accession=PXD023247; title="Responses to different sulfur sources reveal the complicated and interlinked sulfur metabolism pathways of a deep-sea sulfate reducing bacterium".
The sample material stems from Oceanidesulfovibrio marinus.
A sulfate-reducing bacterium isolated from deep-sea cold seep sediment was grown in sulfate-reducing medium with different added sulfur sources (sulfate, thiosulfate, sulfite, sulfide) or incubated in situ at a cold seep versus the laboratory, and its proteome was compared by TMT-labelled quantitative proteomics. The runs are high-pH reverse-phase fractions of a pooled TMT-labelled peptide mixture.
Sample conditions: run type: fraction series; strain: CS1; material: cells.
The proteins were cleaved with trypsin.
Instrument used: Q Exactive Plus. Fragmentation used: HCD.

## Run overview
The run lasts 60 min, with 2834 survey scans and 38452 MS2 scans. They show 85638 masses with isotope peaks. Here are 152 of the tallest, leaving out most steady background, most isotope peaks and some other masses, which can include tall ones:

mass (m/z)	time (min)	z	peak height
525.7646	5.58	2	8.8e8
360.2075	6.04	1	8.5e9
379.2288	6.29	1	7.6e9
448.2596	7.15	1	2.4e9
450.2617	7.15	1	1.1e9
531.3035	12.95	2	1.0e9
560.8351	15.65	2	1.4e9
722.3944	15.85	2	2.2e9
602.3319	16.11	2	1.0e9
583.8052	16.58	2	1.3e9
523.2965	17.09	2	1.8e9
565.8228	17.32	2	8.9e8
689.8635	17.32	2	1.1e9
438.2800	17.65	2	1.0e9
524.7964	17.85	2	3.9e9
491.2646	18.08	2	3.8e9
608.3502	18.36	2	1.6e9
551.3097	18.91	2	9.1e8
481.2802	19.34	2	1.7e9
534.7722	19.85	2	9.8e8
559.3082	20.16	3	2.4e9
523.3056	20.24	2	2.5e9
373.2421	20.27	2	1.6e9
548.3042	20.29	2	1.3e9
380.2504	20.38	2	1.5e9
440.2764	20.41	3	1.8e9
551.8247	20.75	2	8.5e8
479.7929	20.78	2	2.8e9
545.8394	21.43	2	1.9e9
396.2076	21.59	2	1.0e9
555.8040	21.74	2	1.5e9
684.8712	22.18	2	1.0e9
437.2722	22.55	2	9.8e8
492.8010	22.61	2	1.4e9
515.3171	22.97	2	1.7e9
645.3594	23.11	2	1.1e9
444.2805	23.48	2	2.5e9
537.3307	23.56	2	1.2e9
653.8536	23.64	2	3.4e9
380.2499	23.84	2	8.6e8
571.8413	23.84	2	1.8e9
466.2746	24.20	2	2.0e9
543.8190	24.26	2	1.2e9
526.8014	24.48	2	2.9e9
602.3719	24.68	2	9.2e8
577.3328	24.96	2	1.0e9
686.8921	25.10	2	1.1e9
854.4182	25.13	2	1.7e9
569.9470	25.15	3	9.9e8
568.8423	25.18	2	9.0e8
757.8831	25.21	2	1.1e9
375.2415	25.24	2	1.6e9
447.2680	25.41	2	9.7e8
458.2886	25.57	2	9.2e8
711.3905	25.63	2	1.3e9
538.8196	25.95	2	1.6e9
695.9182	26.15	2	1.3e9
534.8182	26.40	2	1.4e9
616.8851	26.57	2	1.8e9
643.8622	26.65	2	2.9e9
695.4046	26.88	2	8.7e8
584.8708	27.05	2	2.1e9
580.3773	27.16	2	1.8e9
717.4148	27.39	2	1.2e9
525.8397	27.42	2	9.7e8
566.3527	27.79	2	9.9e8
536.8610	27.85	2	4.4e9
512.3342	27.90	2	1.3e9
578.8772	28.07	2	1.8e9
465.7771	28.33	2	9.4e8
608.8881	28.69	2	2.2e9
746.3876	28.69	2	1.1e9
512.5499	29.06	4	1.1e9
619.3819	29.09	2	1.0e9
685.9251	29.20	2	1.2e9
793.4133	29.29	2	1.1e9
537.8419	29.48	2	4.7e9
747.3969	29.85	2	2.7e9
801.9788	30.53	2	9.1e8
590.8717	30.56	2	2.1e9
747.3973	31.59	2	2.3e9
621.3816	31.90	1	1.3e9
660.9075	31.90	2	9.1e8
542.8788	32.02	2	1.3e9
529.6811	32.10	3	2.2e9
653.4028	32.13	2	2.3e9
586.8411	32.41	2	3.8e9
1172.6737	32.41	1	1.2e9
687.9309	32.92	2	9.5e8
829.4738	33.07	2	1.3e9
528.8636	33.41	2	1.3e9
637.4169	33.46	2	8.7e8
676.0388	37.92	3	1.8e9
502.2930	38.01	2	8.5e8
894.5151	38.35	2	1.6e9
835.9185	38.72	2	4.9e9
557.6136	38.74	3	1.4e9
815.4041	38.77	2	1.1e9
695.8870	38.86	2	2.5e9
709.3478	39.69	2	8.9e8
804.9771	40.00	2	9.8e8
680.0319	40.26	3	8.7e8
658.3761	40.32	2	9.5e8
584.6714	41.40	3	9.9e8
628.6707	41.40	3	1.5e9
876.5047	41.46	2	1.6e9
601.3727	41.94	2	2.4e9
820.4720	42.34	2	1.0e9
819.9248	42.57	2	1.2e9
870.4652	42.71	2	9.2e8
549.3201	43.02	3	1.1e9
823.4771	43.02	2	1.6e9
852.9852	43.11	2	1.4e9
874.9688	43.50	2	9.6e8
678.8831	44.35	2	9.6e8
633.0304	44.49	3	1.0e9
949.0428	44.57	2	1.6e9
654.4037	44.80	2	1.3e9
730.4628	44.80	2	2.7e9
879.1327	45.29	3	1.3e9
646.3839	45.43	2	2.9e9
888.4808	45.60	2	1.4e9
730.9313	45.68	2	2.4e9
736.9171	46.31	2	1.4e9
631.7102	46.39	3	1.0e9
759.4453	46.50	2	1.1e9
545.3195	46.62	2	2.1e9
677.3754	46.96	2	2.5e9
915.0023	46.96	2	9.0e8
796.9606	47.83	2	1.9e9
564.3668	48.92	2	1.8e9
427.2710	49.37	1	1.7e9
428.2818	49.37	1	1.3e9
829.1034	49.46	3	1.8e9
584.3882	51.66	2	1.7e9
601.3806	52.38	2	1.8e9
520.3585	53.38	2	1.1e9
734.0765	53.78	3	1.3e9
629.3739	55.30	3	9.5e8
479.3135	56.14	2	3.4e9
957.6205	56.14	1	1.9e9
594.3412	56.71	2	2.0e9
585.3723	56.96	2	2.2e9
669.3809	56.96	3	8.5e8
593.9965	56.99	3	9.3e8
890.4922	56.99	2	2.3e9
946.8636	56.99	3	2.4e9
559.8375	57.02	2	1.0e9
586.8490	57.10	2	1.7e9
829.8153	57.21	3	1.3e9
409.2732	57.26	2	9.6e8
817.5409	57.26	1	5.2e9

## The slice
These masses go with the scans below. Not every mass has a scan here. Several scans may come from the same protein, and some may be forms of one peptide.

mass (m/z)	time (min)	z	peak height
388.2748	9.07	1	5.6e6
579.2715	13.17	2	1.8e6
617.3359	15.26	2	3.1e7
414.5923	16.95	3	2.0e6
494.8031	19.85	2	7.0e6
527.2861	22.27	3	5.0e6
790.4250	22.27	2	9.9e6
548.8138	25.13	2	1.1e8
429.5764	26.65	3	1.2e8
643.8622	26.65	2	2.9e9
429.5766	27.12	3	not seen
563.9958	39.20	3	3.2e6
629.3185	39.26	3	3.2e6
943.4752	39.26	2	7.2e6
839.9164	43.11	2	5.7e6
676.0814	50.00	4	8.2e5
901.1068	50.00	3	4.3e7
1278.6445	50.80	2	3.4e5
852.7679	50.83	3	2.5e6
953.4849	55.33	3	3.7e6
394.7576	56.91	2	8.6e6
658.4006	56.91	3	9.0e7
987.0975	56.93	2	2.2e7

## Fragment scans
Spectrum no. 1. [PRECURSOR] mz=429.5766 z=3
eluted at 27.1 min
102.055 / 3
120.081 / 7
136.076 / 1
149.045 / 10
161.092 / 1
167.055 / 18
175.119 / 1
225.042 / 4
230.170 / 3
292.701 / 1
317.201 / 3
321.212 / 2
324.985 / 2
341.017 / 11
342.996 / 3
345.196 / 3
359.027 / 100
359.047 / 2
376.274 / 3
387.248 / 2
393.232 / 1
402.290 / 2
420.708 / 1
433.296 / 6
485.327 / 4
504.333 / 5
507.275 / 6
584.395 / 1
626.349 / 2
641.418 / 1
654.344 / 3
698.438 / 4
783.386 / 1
Proposed peptide: [+229.1629]-TSMYAAGK[+229.1629]
Estimated confidence: probable
From: P-type Zn(2+) transporter (E8L03_08715, A0ABX6NNJ6)
Peaks accounted for:
imm(Y): 136.076
whole tag: 230.170
y1: 376.274
y2: 433.296
y3: 504.333
b5: 783.386

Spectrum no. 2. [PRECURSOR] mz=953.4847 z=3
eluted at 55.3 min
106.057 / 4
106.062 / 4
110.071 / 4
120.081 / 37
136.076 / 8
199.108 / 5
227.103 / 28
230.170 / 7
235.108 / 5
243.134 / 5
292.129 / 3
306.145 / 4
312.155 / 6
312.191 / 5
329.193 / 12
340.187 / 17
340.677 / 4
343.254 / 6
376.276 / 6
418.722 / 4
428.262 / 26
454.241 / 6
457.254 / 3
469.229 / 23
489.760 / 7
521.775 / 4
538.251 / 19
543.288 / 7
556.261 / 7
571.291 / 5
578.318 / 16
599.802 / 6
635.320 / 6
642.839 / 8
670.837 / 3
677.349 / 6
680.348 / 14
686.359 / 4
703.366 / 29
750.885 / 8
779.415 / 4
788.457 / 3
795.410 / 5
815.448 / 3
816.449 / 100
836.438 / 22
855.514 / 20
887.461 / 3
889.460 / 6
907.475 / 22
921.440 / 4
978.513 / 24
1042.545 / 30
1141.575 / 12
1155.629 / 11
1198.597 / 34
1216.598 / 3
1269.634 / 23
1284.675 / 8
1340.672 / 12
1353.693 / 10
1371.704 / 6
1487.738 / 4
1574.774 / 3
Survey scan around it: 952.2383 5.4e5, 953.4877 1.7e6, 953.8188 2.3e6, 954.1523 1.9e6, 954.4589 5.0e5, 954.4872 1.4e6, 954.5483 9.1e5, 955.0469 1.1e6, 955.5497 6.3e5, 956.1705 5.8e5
Proposed peptide: [+229.1629]-IGGMDIPEIESFAAGYAAGVHDVGPR
Estimated confidence: confident
From: BMP family ABC transporter substrate-binding protein (E8L03_10130, A0ABX6NHT7)
Peaks accounted for:
imm(H): 110.071
imm(F): 120.081
imm(Y): 136.076
internal-PE-CO: 199.108
internal-PE: 227.103
whole tag: 230.170
internal-SF: 235.108
internal-EI: 243.134
internal-AGY: 292.129
internal-SFA: 306.145
y3: 329.193
internal-IPE: 340.187
y6(2+): 340.677
b1: 343.254
y8(2+): 418.722
y4: 428.262
y9(2+): 454.241
internal-PEIE: 469.229
y10(2+): 489.760
y5: 543.288
internal-PEIES: 556.261
y11(2+): 571.291
y12(2+): 599.802
y13(2+): 635.320
y14(2+): 670.837
y6: 680.348
b5: 703.366
y7: 779.415
a6: 788.457
b6: 816.449
y8: 836.438
y9-H2O: 889.460
y9: 907.475
y10: 978.513
b8: 1042.545
y11: 1141.575
b9: 1155.629
y12: 1198.597
y13: 1269.634
b10: 1284.675
y14: 1340.672
b11-H2O: 1353.693
b11: 1371.704
y15: 1487.738
y16: 1574.774

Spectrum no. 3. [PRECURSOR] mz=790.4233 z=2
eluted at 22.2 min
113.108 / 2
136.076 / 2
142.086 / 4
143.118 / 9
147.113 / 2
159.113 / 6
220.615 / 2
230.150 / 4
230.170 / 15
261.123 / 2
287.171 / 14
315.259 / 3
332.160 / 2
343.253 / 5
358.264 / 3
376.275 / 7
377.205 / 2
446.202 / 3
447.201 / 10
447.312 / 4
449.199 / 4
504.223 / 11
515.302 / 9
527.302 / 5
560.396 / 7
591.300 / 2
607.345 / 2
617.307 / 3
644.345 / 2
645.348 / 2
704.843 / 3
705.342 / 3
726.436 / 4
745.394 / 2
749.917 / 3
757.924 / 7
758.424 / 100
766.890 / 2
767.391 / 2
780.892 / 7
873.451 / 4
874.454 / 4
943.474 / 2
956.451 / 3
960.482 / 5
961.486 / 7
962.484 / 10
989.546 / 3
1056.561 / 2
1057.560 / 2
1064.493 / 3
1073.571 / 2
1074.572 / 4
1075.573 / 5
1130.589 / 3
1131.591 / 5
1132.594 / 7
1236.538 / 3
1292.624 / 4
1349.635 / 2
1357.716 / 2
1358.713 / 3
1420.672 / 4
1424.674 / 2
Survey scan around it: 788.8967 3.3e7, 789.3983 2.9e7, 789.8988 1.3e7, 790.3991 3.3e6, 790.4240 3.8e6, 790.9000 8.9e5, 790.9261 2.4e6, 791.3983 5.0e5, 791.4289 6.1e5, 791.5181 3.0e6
Proposed peptide: [+229.1629]-M[+15.9949]VDENADIAK[+229.1629]
Estimated confidence: probable
From: Protein translocase subunit SecD (secD, A0A6P1ZJF9)
Peaks accounted for:
whole tag: 230.170
y1-H2O: 358.264
y1: 376.275
b1: 377.205
y2: 447.312
b3-CH4SO: 527.302
y3: 560.396
b3: 591.300
p-CH4SO(2+): 758.424
b7-CH4SO: 956.451
y7: 989.546

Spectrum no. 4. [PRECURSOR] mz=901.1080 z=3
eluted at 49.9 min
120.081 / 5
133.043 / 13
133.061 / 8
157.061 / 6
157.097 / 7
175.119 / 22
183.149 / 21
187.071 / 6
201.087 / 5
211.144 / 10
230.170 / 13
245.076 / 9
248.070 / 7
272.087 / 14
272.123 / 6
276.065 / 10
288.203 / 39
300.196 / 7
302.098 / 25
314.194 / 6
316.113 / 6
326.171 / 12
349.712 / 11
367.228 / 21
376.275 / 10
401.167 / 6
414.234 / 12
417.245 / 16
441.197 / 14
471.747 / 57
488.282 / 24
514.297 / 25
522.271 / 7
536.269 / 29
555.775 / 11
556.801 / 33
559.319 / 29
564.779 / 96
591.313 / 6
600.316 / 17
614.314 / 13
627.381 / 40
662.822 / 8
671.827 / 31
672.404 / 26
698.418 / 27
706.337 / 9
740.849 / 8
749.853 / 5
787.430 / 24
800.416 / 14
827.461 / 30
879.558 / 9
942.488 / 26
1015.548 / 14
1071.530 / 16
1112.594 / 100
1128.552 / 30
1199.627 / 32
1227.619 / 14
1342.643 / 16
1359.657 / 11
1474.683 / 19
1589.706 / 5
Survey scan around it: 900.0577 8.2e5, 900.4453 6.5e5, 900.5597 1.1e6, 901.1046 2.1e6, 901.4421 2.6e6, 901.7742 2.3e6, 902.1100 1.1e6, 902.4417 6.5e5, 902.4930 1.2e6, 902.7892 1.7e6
Proposed peptide: [+229.1629]-HFIAEDEGVDC[+57.0215]SPLDDLAAELR
Estimated confidence: confident
From: P-type Zn(2+) transporter (E8L03_08715, A0ABX6NNJ6)
Peaks accounted for:
imm(F): 120.081
imm(C(cam)): 133.043
internal-GV: 157.097
y1: 175.119
internal-PL-CO: 183.149
internal-EG: 187.071
internal-AE: 201.087
internal-PL: 211.144
whole tag: 230.170
internal-ED: 245.076
internal-C[+57.0215]S: 248.070
internal-GVD: 272.123
internal-DC[+57.0215]: 276.065
y2: 288.203
internal-DEG: 302.098
b3(2+): 314.194
internal-AED: 316.113
internal-PLD: 326.171
b4(2+): 349.712
b1: 367.228
internal-DEGV: 401.167
b5(2+): 414.234
y3: 417.245
internal-PLDD: 441.197
b6(2+): 471.747
y4: 488.282
b2: 514.297
b7(2+): 536.269
b8-H2O(2+): 555.775
y10(2+): 556.801
y5: 559.319
b8(2+): 564.779
y11-H2O(2+): 591.313
y11(2+): 600.316
b9(2+): 614.314
b3: 627.381
b10-H2O(2+): 662.822
b10(2+): 671.827
y6: 672.404
b4: 698.418
y7: 787.430
b5: 827.461
b6: 942.488
y9: 1015.548
b7: 1071.530
y10: 1112.594
b8: 1128.552
y11: 1199.627
b9: 1227.619
b10: 1342.643
y12: 1359.657
y13: 1474.683
b12: 1589.706

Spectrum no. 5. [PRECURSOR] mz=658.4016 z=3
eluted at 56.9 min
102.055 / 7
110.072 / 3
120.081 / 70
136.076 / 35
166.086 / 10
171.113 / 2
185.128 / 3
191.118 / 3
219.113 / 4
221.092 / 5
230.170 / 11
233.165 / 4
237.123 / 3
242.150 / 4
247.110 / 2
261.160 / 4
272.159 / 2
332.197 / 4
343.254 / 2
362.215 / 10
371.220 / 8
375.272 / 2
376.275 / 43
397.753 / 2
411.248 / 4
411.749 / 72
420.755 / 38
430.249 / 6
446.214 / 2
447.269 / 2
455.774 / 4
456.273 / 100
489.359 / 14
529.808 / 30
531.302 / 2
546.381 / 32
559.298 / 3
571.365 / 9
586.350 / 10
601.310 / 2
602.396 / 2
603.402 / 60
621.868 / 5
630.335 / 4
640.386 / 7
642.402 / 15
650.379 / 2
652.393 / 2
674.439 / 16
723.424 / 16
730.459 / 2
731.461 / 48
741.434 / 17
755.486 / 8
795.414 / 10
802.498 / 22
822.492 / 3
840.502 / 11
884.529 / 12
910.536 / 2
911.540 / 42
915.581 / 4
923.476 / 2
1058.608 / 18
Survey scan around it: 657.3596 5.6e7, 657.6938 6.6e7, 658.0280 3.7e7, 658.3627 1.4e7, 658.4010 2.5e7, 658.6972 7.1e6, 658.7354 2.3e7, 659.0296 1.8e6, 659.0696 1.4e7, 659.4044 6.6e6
Proposed peptide: [+229.1629]-AEPLTVAFLAGAGGLK[+229.1629]
Estimated confidence: confident
From: BMP family ABC transporter substrate-binding protein (E8L03_10130, A0ABX6NHT7)
Peaks accounted for:
imm(E): 102.055
imm(F): 120.081
internal-VA: 171.113
internal-LA: 185.128
internal-AF-CO: 191.118
internal-AF: 219.113
whole tag: 230.170
internal-FL-CO: 233.165
internal-LAG: 242.150
internal-FL: 261.160
internal-TVA: 272.159
internal-AFL: 332.197
y1: 376.275
b2: 430.249
y2: 489.359
y3: 546.381
y4: 603.402
b4: 640.386
p-H2O(3+): 652.393
y5: 674.439
b5-H2O: 723.424
y6: 731.461
b5: 741.434
y7: 802.498
b6-H2O: 822.492
b6: 840.502
b7: 911.540
y8: 915.581
b8: 1058.608

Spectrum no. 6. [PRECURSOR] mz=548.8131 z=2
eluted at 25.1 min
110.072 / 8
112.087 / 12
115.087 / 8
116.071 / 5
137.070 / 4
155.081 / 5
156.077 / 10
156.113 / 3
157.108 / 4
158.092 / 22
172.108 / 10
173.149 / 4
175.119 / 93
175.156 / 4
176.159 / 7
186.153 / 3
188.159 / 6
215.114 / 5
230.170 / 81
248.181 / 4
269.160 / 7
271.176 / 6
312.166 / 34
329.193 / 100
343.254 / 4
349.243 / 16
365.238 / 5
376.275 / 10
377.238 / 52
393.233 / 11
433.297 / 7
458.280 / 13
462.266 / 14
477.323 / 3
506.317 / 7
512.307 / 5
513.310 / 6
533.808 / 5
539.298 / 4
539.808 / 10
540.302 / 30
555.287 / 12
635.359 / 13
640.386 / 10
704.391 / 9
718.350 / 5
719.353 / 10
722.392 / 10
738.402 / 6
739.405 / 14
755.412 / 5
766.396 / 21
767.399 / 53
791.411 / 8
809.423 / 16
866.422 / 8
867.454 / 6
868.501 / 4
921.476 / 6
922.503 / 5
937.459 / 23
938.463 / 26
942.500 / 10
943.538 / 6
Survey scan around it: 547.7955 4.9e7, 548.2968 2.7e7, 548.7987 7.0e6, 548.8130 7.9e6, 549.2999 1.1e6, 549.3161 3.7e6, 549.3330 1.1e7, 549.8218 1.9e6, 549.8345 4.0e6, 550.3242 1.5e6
Proposed peptide: [+229.1629]-YLESSLR
Estimated confidence: confident
From: P-type Zn(2+) transporter (E8L03_08715, A0ABX6NNJ6)
Peaks accounted for:
imm(R-NH3): 112.087
y1-H2O: 157.108
y1-NH3: 158.092
y1: 175.119
whole tag: 230.170
y2-NH3: 271.176
a1: 365.238
b1: 393.233
y4: 462.266
b2: 506.317
p-H2O(2+): 539.808
p-NH3(2+): 540.302
b3: 635.359
y6: 704.391
b4: 722.392
b5-H2O: 791.411
b5: 809.423
b6: 922.503
Probable co-eluting peptide: [+229.1629]-FYPEPGR (2+, m/z 547.80): y3 329.193, y5 555.287, y6 718.350, b4 766.396

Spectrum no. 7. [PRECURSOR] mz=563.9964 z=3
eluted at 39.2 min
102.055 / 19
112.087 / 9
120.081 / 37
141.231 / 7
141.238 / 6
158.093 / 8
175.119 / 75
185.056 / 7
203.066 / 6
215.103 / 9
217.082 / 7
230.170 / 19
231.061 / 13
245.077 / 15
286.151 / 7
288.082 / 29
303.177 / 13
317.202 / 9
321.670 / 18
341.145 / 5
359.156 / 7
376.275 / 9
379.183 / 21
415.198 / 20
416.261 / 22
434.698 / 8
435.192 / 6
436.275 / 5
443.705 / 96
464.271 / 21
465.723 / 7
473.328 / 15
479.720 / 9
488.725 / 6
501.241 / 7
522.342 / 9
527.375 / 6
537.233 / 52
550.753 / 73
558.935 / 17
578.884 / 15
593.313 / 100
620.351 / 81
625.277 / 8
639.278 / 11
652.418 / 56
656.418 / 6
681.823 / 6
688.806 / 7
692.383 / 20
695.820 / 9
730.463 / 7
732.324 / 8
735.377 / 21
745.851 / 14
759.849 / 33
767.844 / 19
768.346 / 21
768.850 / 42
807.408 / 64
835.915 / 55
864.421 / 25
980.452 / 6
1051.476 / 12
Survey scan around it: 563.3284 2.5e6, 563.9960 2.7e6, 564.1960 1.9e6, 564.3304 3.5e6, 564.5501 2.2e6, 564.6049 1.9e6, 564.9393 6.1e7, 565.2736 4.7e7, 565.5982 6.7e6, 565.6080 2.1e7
Proposed peptide: DDGVFILRPTVTK[+229.1629]
Estimated confidence: likely
From: Protein translocase subunit SecD (secD, A0A6P1ZJF9), if the peptide is right
Peaks accounted for:
imm(R-NH3): 112.087
imm(F): 120.081
a2: 203.066
whole tag: 230.170
b2: 231.061
b3: 288.082
y1: 376.275
y7(2+): 522.342
y8(2+): 578.884
y9(2+): 652.418
y11(2+): 730.463

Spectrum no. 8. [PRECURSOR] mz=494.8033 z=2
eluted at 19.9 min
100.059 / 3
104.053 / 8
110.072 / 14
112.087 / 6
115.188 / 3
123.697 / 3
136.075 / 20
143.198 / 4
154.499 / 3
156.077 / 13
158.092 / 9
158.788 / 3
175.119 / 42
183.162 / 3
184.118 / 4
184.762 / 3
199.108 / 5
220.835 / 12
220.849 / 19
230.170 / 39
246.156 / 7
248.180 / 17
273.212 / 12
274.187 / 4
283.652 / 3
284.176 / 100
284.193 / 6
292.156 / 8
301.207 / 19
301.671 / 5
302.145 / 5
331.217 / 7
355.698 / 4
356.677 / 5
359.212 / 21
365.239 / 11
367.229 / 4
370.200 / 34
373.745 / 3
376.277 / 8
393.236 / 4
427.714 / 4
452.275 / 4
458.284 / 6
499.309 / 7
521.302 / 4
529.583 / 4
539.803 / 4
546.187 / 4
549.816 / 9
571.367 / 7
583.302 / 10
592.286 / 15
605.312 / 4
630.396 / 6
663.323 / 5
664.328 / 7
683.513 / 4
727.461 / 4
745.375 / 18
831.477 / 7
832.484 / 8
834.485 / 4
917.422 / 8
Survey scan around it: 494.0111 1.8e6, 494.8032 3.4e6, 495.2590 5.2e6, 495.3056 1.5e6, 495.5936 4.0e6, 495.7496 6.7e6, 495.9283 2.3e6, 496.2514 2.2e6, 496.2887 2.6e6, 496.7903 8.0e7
Proposed peptide: [+229.1629]-EVLVGSR
Estimated confidence: probable
From: P-type Zn(2+) transporter (E8L03_08715, A0ABX6NNJ6)
Peaks accounted for:
imm(R-NH3): 112.087
y1-NH3: 158.092
y1: 175.119
whole tag: 230.170
y3-NH3: 302.145
a1: 331.217
b1: 359.212
b2: 458.284
b3: 571.367
y6: 630.396
b5: 727.461

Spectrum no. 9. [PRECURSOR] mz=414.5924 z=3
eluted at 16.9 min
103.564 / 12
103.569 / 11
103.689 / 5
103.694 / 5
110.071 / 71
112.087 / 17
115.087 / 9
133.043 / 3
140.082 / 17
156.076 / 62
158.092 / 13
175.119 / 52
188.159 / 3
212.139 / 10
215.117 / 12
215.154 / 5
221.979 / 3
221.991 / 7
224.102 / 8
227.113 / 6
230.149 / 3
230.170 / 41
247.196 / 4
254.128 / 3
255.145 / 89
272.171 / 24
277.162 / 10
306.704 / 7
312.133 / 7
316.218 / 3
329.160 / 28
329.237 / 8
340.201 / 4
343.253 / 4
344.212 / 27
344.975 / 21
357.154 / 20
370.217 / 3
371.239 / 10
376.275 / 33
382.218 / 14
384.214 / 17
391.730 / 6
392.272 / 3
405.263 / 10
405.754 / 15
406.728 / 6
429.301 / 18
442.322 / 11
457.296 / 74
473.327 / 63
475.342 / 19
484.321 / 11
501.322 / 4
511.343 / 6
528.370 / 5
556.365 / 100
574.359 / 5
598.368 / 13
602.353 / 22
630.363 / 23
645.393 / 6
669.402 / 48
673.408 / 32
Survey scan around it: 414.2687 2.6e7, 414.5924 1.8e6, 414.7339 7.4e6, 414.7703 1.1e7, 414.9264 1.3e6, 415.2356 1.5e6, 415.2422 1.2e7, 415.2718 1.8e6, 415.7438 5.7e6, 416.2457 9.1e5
Proposed peptide: [+229.1629]-LTGEHVK[+229.1629]
Estimated confidence: confident
From: Protein translocase subunit SecD (secD, A0A6P1ZJF9)
Peaks accounted for:
imm(H): 110.071
whole tag: 230.170
y3(2+): 306.704
b1: 343.253
y1: 376.275
b5(2+): 384.214
a3: 473.327
y2: 475.342
b3: 501.322
b4: 630.363

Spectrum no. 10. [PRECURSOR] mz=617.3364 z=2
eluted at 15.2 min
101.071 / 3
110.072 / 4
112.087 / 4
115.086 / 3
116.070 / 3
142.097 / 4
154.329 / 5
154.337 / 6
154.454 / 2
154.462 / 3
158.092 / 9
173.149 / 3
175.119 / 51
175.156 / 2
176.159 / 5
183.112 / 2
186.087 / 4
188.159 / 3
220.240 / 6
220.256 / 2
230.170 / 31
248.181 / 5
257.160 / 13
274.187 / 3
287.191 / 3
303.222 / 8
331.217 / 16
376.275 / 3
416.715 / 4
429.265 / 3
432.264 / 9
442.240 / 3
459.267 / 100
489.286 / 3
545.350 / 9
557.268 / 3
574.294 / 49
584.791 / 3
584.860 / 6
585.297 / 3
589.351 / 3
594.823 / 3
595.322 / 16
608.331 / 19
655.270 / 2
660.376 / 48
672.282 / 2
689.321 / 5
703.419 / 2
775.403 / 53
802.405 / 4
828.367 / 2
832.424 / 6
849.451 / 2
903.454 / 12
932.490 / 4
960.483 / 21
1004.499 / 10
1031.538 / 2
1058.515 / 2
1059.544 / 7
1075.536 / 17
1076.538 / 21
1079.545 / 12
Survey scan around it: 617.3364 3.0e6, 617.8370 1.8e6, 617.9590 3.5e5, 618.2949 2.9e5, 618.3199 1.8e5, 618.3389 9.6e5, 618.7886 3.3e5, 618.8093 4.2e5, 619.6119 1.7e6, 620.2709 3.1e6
Proposed peptide: [+229.1629]-TTLDDGQVR
Estimated confidence: confident
From: Protein translocase subunit SecD (secD, A0A6P1ZJF9)
Peaks accounted for:
imm(Q): 101.071
imm(R-NH3): 112.087
y1-NH3: 158.092
y1: 175.119
internal-GQ: 186.087
whole tag: 230.170
y2-NH3: 257.160
y2: 274.187
a1: 303.222
b1: 331.217
b2: 432.264
y4-NH3: 442.240
y4: 459.267
b3: 545.350
y5-NH3: 557.268
y5: 574.294
p-H2O(2+): 608.331
b4: 660.376
y6: 689.321
b5: 775.403
y7: 802.405
b6: 832.424
y8: 903.454
a7: 932.490
b7: 960.483
b8: 1059.544

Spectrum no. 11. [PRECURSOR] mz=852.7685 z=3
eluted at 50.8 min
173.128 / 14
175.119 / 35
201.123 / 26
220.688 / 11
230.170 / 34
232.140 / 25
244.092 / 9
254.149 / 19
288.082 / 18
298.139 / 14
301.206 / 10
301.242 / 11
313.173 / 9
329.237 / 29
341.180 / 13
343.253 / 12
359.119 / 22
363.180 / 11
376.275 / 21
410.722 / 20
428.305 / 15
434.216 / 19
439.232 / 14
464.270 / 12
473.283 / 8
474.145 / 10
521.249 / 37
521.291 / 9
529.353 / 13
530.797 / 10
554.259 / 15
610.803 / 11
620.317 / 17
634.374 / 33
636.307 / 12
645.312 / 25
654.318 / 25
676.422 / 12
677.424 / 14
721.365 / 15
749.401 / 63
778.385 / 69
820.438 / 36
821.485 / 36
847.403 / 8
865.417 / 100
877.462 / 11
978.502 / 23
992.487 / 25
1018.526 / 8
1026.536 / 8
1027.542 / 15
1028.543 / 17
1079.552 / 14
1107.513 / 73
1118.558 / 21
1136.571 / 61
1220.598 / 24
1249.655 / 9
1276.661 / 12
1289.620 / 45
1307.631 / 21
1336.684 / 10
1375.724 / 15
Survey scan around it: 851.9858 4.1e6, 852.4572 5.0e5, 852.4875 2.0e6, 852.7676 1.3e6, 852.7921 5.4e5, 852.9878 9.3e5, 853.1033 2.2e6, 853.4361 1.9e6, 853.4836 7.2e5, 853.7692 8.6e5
Proposed peptide: [+229.1629]-AYGLDAGDDLSIGTLSGTVSAMGR
Estimated confidence: confident
From: Autotransporter domain-containing protein (E8L03_19150, A0ABX6NLI6)
Peaks accounted for:
internal-LS-CO: 173.128
y1: 175.119
internal-LS: 201.123
whole tag: 230.170
y2: 232.140
internal-DAG: 244.092
internal-GDD: 288.082
b1: 301.206
internal-DAGD: 359.119
y3: 363.180
y4: 434.216
b2: 464.270
y5: 521.249
b3: 521.291
y6: 620.317
b4: 634.374
y7: 721.365
b5: 749.401
y8: 778.385
b6: 820.438
y9-H2O: 847.403
y9: 865.417
b7: 877.462
y10: 978.502
b8: 992.487
y11: 1079.552
b9: 1107.513
y12-H2O: 1118.558
y12: 1136.571
b10: 1220.598
y13: 1249.655
b11-H2O: 1289.620
b11: 1307.631
y14: 1336.684

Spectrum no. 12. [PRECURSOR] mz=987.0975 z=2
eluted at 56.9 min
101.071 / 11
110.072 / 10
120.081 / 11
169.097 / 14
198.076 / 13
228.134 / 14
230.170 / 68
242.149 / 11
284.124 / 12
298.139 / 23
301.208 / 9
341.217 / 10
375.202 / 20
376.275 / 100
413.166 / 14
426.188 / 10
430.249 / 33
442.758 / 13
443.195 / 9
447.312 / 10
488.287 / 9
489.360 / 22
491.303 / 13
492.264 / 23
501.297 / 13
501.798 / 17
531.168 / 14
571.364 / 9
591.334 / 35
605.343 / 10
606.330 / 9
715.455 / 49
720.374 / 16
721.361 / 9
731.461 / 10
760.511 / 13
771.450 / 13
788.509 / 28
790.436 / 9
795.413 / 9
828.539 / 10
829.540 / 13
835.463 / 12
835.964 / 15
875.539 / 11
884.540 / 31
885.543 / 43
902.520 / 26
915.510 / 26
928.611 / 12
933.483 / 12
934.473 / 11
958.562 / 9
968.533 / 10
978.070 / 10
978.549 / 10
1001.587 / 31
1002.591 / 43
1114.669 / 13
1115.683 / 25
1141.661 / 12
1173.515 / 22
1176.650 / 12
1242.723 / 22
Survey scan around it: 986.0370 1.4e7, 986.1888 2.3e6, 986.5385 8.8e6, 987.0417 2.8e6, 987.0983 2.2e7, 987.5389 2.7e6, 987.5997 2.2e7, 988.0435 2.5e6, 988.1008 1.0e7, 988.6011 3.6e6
Proposed peptide: [+229.1629]-AEPLTVAFLAGAGGLK[+229.1629]
Estimated confidence: possible
From: BMP family ABC transporter substrate-binding protein (E8L03_10130, A0ABX6NHT7), if the peptide is right
Peaks accounted for:
imm(F): 120.081
whole tag: 230.170
b1: 301.208
y1: 376.275
b2: 430.249
y2: 489.360
y6: 731.461
b10: 1242.723

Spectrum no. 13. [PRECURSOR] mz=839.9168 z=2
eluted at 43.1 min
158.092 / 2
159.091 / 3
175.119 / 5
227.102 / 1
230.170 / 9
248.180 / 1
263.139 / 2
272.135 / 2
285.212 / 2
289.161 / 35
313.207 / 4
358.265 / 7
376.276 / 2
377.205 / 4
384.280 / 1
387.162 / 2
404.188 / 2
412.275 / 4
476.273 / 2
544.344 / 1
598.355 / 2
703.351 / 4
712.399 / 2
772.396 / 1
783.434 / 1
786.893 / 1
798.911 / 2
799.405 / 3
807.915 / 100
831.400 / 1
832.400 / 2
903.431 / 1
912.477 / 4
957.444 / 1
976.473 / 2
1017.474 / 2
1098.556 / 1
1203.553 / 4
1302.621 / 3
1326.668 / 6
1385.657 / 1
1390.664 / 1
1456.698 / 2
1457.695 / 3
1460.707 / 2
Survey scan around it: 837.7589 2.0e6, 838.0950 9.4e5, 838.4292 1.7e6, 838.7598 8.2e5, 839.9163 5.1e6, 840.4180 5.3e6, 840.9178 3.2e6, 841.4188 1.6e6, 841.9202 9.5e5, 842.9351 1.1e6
Proposed peptide: [+229.1629]-M[+15.9949]VWNAEWLDGGR
Estimated confidence: confident
From: Autotransporter domain-containing protein (E8L03_19150, A0ABX6NLI6)
Peaks accounted for:
y1-NH3: 158.092
imm(W): 159.091
y1: 175.119
whole tag: 230.170
y3-NH3: 272.135
y3: 289.161
b1: 377.205
y4-NH3: 387.162
y4: 404.188
b2-CH4SO: 412.275
b2: 476.273
b3-CH4SO: 598.355
y6: 703.351
b4-CH4SO: 712.399
b5-CH4SO: 783.434
p-CH4SO(2+): 807.915
p-NH3(2+): 831.400
y7: 832.400
y8: 903.431
b6-CH4SO: 912.477
b6: 976.473
y9: 1017.474
b7-CH4SO: 1098.556
y10: 1203.553
y11: 1302.621
b9-CH4SO: 1326.668
b9: 1390.664

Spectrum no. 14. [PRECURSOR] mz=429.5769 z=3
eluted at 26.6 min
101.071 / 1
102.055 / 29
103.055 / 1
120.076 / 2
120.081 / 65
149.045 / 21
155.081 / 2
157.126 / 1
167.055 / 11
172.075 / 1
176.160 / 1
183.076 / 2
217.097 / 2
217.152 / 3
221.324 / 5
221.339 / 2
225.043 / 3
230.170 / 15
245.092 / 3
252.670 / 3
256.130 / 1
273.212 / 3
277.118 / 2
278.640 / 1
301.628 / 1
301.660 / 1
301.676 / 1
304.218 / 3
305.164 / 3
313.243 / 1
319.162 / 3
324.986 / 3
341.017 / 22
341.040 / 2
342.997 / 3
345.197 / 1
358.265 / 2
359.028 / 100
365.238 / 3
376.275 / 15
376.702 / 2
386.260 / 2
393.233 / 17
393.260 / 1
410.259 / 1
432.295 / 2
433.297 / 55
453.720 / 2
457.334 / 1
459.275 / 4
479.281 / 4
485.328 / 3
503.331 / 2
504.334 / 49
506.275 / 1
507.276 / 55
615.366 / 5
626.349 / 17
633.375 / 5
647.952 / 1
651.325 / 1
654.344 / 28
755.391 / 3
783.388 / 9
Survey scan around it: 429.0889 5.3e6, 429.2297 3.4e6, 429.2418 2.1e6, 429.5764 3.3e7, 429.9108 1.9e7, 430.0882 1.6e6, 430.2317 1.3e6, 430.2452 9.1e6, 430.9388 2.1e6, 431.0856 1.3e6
The same precursor as scan 1. Shared peaks include scan 1's b5, y1, y2 and y3.
Proposed peptide: [+229.1629]-TSMYAAGK[+229.1629]
Estimated confidence: likely
From: P-type Zn(2+) transporter (E8L03_08715, A0ABX6NNJ6), if the peptide is right
Peaks accounted for:
y2(2+): 217.152
whole tag: 230.170
y3(2+): 252.670
y1-H2O: 358.265
y1: 376.275
y2: 433.297
y3: 504.334
a5: 755.391
b5: 783.388

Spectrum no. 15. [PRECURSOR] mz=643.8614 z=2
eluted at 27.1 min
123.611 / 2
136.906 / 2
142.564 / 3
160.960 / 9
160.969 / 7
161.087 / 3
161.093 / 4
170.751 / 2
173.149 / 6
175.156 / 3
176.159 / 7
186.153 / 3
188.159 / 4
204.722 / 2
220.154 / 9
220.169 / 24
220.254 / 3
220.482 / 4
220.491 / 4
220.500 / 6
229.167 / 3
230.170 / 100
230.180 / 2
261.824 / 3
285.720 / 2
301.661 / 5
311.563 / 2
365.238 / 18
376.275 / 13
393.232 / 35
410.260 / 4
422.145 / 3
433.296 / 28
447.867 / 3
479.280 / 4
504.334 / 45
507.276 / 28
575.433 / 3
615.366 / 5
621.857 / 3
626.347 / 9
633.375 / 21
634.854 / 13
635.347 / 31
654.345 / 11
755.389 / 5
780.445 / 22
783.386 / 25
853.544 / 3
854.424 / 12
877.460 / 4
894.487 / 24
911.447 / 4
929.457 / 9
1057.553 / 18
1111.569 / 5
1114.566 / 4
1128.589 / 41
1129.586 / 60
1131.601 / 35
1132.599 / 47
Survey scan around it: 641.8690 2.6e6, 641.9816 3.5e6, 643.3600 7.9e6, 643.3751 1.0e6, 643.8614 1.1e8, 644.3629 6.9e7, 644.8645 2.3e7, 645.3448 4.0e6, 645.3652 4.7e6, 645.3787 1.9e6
Same neutral mass as scan 1, in a different charge state and at about the same time. Shared peaks include that scan's b5, y1, y2 and y3.
Proposed peptide: [+229.1629]-TSMYAAGK[+229.1629]
Estimated confidence: likely
From: P-type Zn(2+) transporter (E8L03_08715, A0ABX6NNJ6), if the peptide is right
Peaks accounted for:
whole tag: 230.170
y1: 376.275
y2: 433.296
y3: 504.334
p-H2O(2+): 634.854
p-NH3(2+): 635.347
a5: 755.389
b5: 783.386
b6: 854.424
b7: 911.447

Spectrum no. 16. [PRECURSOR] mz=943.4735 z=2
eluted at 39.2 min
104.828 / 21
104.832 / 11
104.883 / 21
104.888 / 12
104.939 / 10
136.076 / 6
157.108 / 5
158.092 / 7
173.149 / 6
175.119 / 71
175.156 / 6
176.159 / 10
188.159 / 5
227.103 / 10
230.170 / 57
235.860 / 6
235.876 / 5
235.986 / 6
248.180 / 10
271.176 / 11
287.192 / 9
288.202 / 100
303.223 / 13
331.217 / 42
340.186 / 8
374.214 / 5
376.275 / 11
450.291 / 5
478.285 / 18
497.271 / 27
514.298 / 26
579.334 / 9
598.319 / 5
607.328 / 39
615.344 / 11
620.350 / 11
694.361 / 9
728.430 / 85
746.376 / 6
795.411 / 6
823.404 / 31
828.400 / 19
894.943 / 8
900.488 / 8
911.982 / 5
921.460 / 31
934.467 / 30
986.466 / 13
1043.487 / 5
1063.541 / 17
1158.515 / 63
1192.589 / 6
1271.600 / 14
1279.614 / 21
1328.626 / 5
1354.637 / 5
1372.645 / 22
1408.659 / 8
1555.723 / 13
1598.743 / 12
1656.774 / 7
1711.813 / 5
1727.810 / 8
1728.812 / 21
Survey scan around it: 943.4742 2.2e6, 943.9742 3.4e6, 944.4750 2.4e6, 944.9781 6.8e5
Proposed peptide: [+229.1629]-TFESEYGDITPELR
Estimated confidence: confident
From: Autotransporter domain-containing protein (E8L03_19150, A0ABX6NLI6)
Peaks accounted for:
imm(Y): 136.076
y1-H2O: 157.108
y1-NH3: 158.092
y1: 175.119
internal-PE: 227.103
whole tag: 230.170
y2-NH3: 271.176
y2: 288.202
a1: 303.223
b1: 331.217
internal-PEL: 340.186
a2: 450.291
b2: 478.285
y4-NH3: 497.271
y4: 514.298
a3: 579.334
y5-NH3: 598.319
b3: 607.328
y5: 615.344
b4: 694.361
y6: 728.430
a5: 795.411
b5: 823.404
p-H2O(2+): 934.467
b6: 986.466
b7: 1043.487
y9: 1063.541
b8: 1158.515
y10: 1192.589
b9: 1271.600
y11: 1279.614
b10-H2O: 1354.637
b10: 1372.645
y12: 1408.659
y13: 1555.723
b12: 1598.743
b13: 1711.813

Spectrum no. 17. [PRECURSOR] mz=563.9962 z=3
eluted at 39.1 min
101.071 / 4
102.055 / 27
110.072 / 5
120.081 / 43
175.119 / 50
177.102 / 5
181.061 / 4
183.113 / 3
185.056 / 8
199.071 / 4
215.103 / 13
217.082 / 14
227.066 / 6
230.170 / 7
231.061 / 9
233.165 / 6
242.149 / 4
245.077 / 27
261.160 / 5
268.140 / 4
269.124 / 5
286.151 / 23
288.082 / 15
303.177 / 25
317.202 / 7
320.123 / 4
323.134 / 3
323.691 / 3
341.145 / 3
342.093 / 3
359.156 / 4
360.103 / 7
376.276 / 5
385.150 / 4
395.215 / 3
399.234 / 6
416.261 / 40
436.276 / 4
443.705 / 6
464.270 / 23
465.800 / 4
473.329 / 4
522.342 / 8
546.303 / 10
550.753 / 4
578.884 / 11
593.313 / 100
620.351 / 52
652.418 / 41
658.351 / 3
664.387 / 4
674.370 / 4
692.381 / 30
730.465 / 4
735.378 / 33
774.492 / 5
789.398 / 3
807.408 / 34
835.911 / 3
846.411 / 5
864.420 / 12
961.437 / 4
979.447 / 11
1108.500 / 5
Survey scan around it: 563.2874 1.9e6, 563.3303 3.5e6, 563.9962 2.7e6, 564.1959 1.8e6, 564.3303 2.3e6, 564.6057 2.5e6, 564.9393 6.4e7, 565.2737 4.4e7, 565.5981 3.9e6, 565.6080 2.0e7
Proposed peptide: DDGVFILRPTVTK[+229.1629]
Estimated confidence: confident
From: Protein translocase subunit SecD (secD, A0A6P1ZJF9)
Peaks accounted for:
imm(F): 120.081
whole tag: 230.170
b2: 231.061
b3: 288.082
y1: 376.276
y6(2+): 465.800
y7(2+): 522.342
y8(2+): 578.884
y9(2+): 652.418
y11(2+): 730.465
y5: 774.492

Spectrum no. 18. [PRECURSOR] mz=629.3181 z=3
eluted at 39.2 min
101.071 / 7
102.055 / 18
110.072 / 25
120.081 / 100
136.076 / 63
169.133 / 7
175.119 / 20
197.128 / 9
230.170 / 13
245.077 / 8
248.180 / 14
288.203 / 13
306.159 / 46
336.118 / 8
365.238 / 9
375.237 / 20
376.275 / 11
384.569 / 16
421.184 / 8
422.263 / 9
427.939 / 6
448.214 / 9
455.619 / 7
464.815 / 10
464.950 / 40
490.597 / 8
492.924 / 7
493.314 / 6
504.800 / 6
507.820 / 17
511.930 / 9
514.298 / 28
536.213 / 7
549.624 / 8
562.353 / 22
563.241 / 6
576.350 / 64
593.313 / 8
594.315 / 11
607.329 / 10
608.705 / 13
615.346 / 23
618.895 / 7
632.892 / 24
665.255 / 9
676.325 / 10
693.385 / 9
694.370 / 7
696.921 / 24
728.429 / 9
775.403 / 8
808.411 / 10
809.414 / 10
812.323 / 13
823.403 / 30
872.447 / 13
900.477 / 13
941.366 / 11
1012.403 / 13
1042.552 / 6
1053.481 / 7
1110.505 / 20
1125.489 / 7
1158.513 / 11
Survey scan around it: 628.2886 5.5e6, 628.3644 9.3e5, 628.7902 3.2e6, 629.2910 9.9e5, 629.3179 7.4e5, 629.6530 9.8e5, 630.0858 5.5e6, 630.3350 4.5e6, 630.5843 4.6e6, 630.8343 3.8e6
Same neutral mass as scan 16, at another charge and at about the same time. The peaks in common include that scan's b3, b5, b8, y1, y2, y4, y5 and y6.
Proposed peptide: [+229.1629]-TFESEYGDITPELR
Estimated confidence: confident
From: Autotransporter domain-containing protein (E8L03_19150, A0ABX6NLI6)
Peaks accounted for:
imm(E): 102.055
imm(F): 120.081
imm(Y): 136.076
y1: 175.119
whole tag: 230.170
y2: 288.203
internal-YGD: 336.118
y4: 514.298
b3: 607.329
y5: 615.346
y6: 728.429
b5: 823.403
y8: 900.477
b8: 1158.513

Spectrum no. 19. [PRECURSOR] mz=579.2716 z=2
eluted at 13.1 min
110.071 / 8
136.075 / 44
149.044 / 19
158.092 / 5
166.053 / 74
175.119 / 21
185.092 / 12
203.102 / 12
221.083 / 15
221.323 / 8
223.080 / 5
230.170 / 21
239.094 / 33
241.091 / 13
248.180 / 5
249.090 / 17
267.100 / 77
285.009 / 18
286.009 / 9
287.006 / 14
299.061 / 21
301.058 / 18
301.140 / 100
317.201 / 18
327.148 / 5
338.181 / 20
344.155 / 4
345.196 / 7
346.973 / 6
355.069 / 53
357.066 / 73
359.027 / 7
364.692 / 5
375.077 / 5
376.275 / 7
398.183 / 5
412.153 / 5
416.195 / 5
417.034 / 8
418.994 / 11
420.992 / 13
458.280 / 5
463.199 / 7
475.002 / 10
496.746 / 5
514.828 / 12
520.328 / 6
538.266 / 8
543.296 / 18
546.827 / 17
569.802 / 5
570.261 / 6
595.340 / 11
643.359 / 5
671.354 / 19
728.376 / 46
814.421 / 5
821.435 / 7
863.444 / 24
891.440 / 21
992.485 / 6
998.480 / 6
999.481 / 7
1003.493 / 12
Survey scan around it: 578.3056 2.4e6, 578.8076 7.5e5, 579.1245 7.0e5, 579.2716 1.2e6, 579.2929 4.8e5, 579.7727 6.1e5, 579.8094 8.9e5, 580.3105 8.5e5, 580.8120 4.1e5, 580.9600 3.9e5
Proposed peptide: [+229.1629]-SPEQGYTM[+15.9949]
Estimated confidence: confident
From: BMP family ABC transporter substrate-binding protein (E8L03_10130, A0ABX6NHT7)
Peaks accounted for:
imm(Y): 136.075
y1: 166.053
y2-CH4SO: 203.102
whole tag: 230.170
y2-H2O: 249.090
y2: 267.100
b1: 317.201
y3-H2O: 412.153
b3: 543.296
p-H2O(2+): 570.261
a4: 643.359
b4: 671.354
b5: 728.376
a6: 863.444
b6: 891.440
b7: 992.485

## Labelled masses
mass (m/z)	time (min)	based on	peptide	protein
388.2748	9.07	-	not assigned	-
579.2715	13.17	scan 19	[+229.1629]-SPEQGYTM[+15.9949]	BMP family ABC transporter substrate-binding protein (A0ABX6NHT7)
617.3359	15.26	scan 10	[+229.1629]-TTLDDGQVR	secD
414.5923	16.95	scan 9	[+229.1629]-LTGEHVK[+229.1629]	secD
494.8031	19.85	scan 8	[+229.1629]-EVLVGSR	P-type Zn(2+) transporter (A0ABX6NNJ6)
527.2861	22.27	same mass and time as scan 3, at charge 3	[+229.1629]-M[+15.9949]VDENADIAK[+229.1629]	secD
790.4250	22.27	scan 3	[+229.1629]-M[+15.9949]VDENADIAK[+229.1629]	secD
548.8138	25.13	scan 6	[+229.1629]-YLESSLR	P-type Zn(2+) transporter (A0ABX6NNJ6)
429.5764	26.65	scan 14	[+229.1629]-TSMYAAGK[+229.1629] (uncertain)	P-type Zn(2+) transporter (A0ABX6NNJ6), if the peptide is right
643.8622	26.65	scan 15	[+229.1629]-TSMYAAGK[+229.1629] (uncertain)	P-type Zn(2+) transporter (A0ABX6NNJ6), if the peptide is right
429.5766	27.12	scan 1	[+229.1629]-TSMYAAGK[+229.1629]	P-type Zn(2+) transporter (A0ABX6NNJ6)
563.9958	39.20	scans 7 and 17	DDGVFILRPTVTK[+229.1629]	secD
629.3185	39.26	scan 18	[+229.1629]-TFESEYGDITPELR	Autotransporter domain-containing protein (A0ABX6NLI6)
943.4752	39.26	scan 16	[+229.1629]-TFESEYGDITPELR	Autotransporter domain-containing protein (A0ABX6NLI6)
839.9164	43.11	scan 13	[+229.1629]-M[+15.9949]VWNAEWLDGGR	Autotransporter domain-containing protein (A0ABX6NLI6)
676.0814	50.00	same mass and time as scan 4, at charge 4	[+229.1629]-HFIAEDEGVDC[+57.0215]SPLDDLAAELR	P-type Zn(2+) transporter (A0ABX6NNJ6)
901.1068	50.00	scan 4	[+229.1629]-HFIAEDEGVDC[+57.0215]SPLDDLAAELR	P-type Zn(2+) transporter (A0ABX6NNJ6)
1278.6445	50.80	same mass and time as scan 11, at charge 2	[+229.1629]-AYGLDAGDDLSIGTLSGTVSAMGR	Autotransporter domain-containing protein (A0ABX6NLI6)
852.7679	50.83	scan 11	[+229.1629]-AYGLDAGDDLSIGTLSGTVSAMGR	Autotransporter domain-containing protein (A0ABX6NLI6)
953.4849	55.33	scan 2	[+229.1629]-IGGMDIPEIESFAAGYAAGVHDVGPR	BMP family ABC transporter substrate-binding protein (A0ABX6NHT7)
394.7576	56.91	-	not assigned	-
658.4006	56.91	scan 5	[+229.1629]-AEPLTVAFLAGAGGLK[+229.1629]	BMP family ABC transporter substrate-binding protein (A0ABX6NHT7)
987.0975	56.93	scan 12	[+229.1629]-AEPLTVAFLAGAGGLK[+229.1629] (only a guess)	BMP family ABC transporter substrate-binding protein (A0ABX6NHT7), if the peptide is right

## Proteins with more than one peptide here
- Scans 1, 4, 6 and 8: 4 peptides of P-type Zn(2+) transporter (E8L03_08715, A0ABX6NNJ6). These scans cover residues 286-292, 351-358 and 461-489 of its 715 residues. Scans 14 and 15 may belong here too.
- Scans 2, 5 and 19: 3 peptides of BMP family ABC transporter substrate-binding protein (E8L03_10130, A0ABX6NHT7). These scans cover residues 78-93, 212-237 and 257-264 of its 392 residues. Scan 12 may belong here too.
- Scans 3, 9, 10 and 17: 4 peptides of Protein translocase subunit SecD (secD, A0A6P1ZJF9). These scans cover residues 83-95, 129-137, 212-221 and 293-299 of its 534 residues. Scan 7 may belong here too.
- Scans 11, 13, 16 and 18: 3 peptides of Autotransporter domain-containing protein (E8L03_19150, A0ABX6NLI6). These scans cover residues 352-375 and 1224-1249 of its 1317 residues.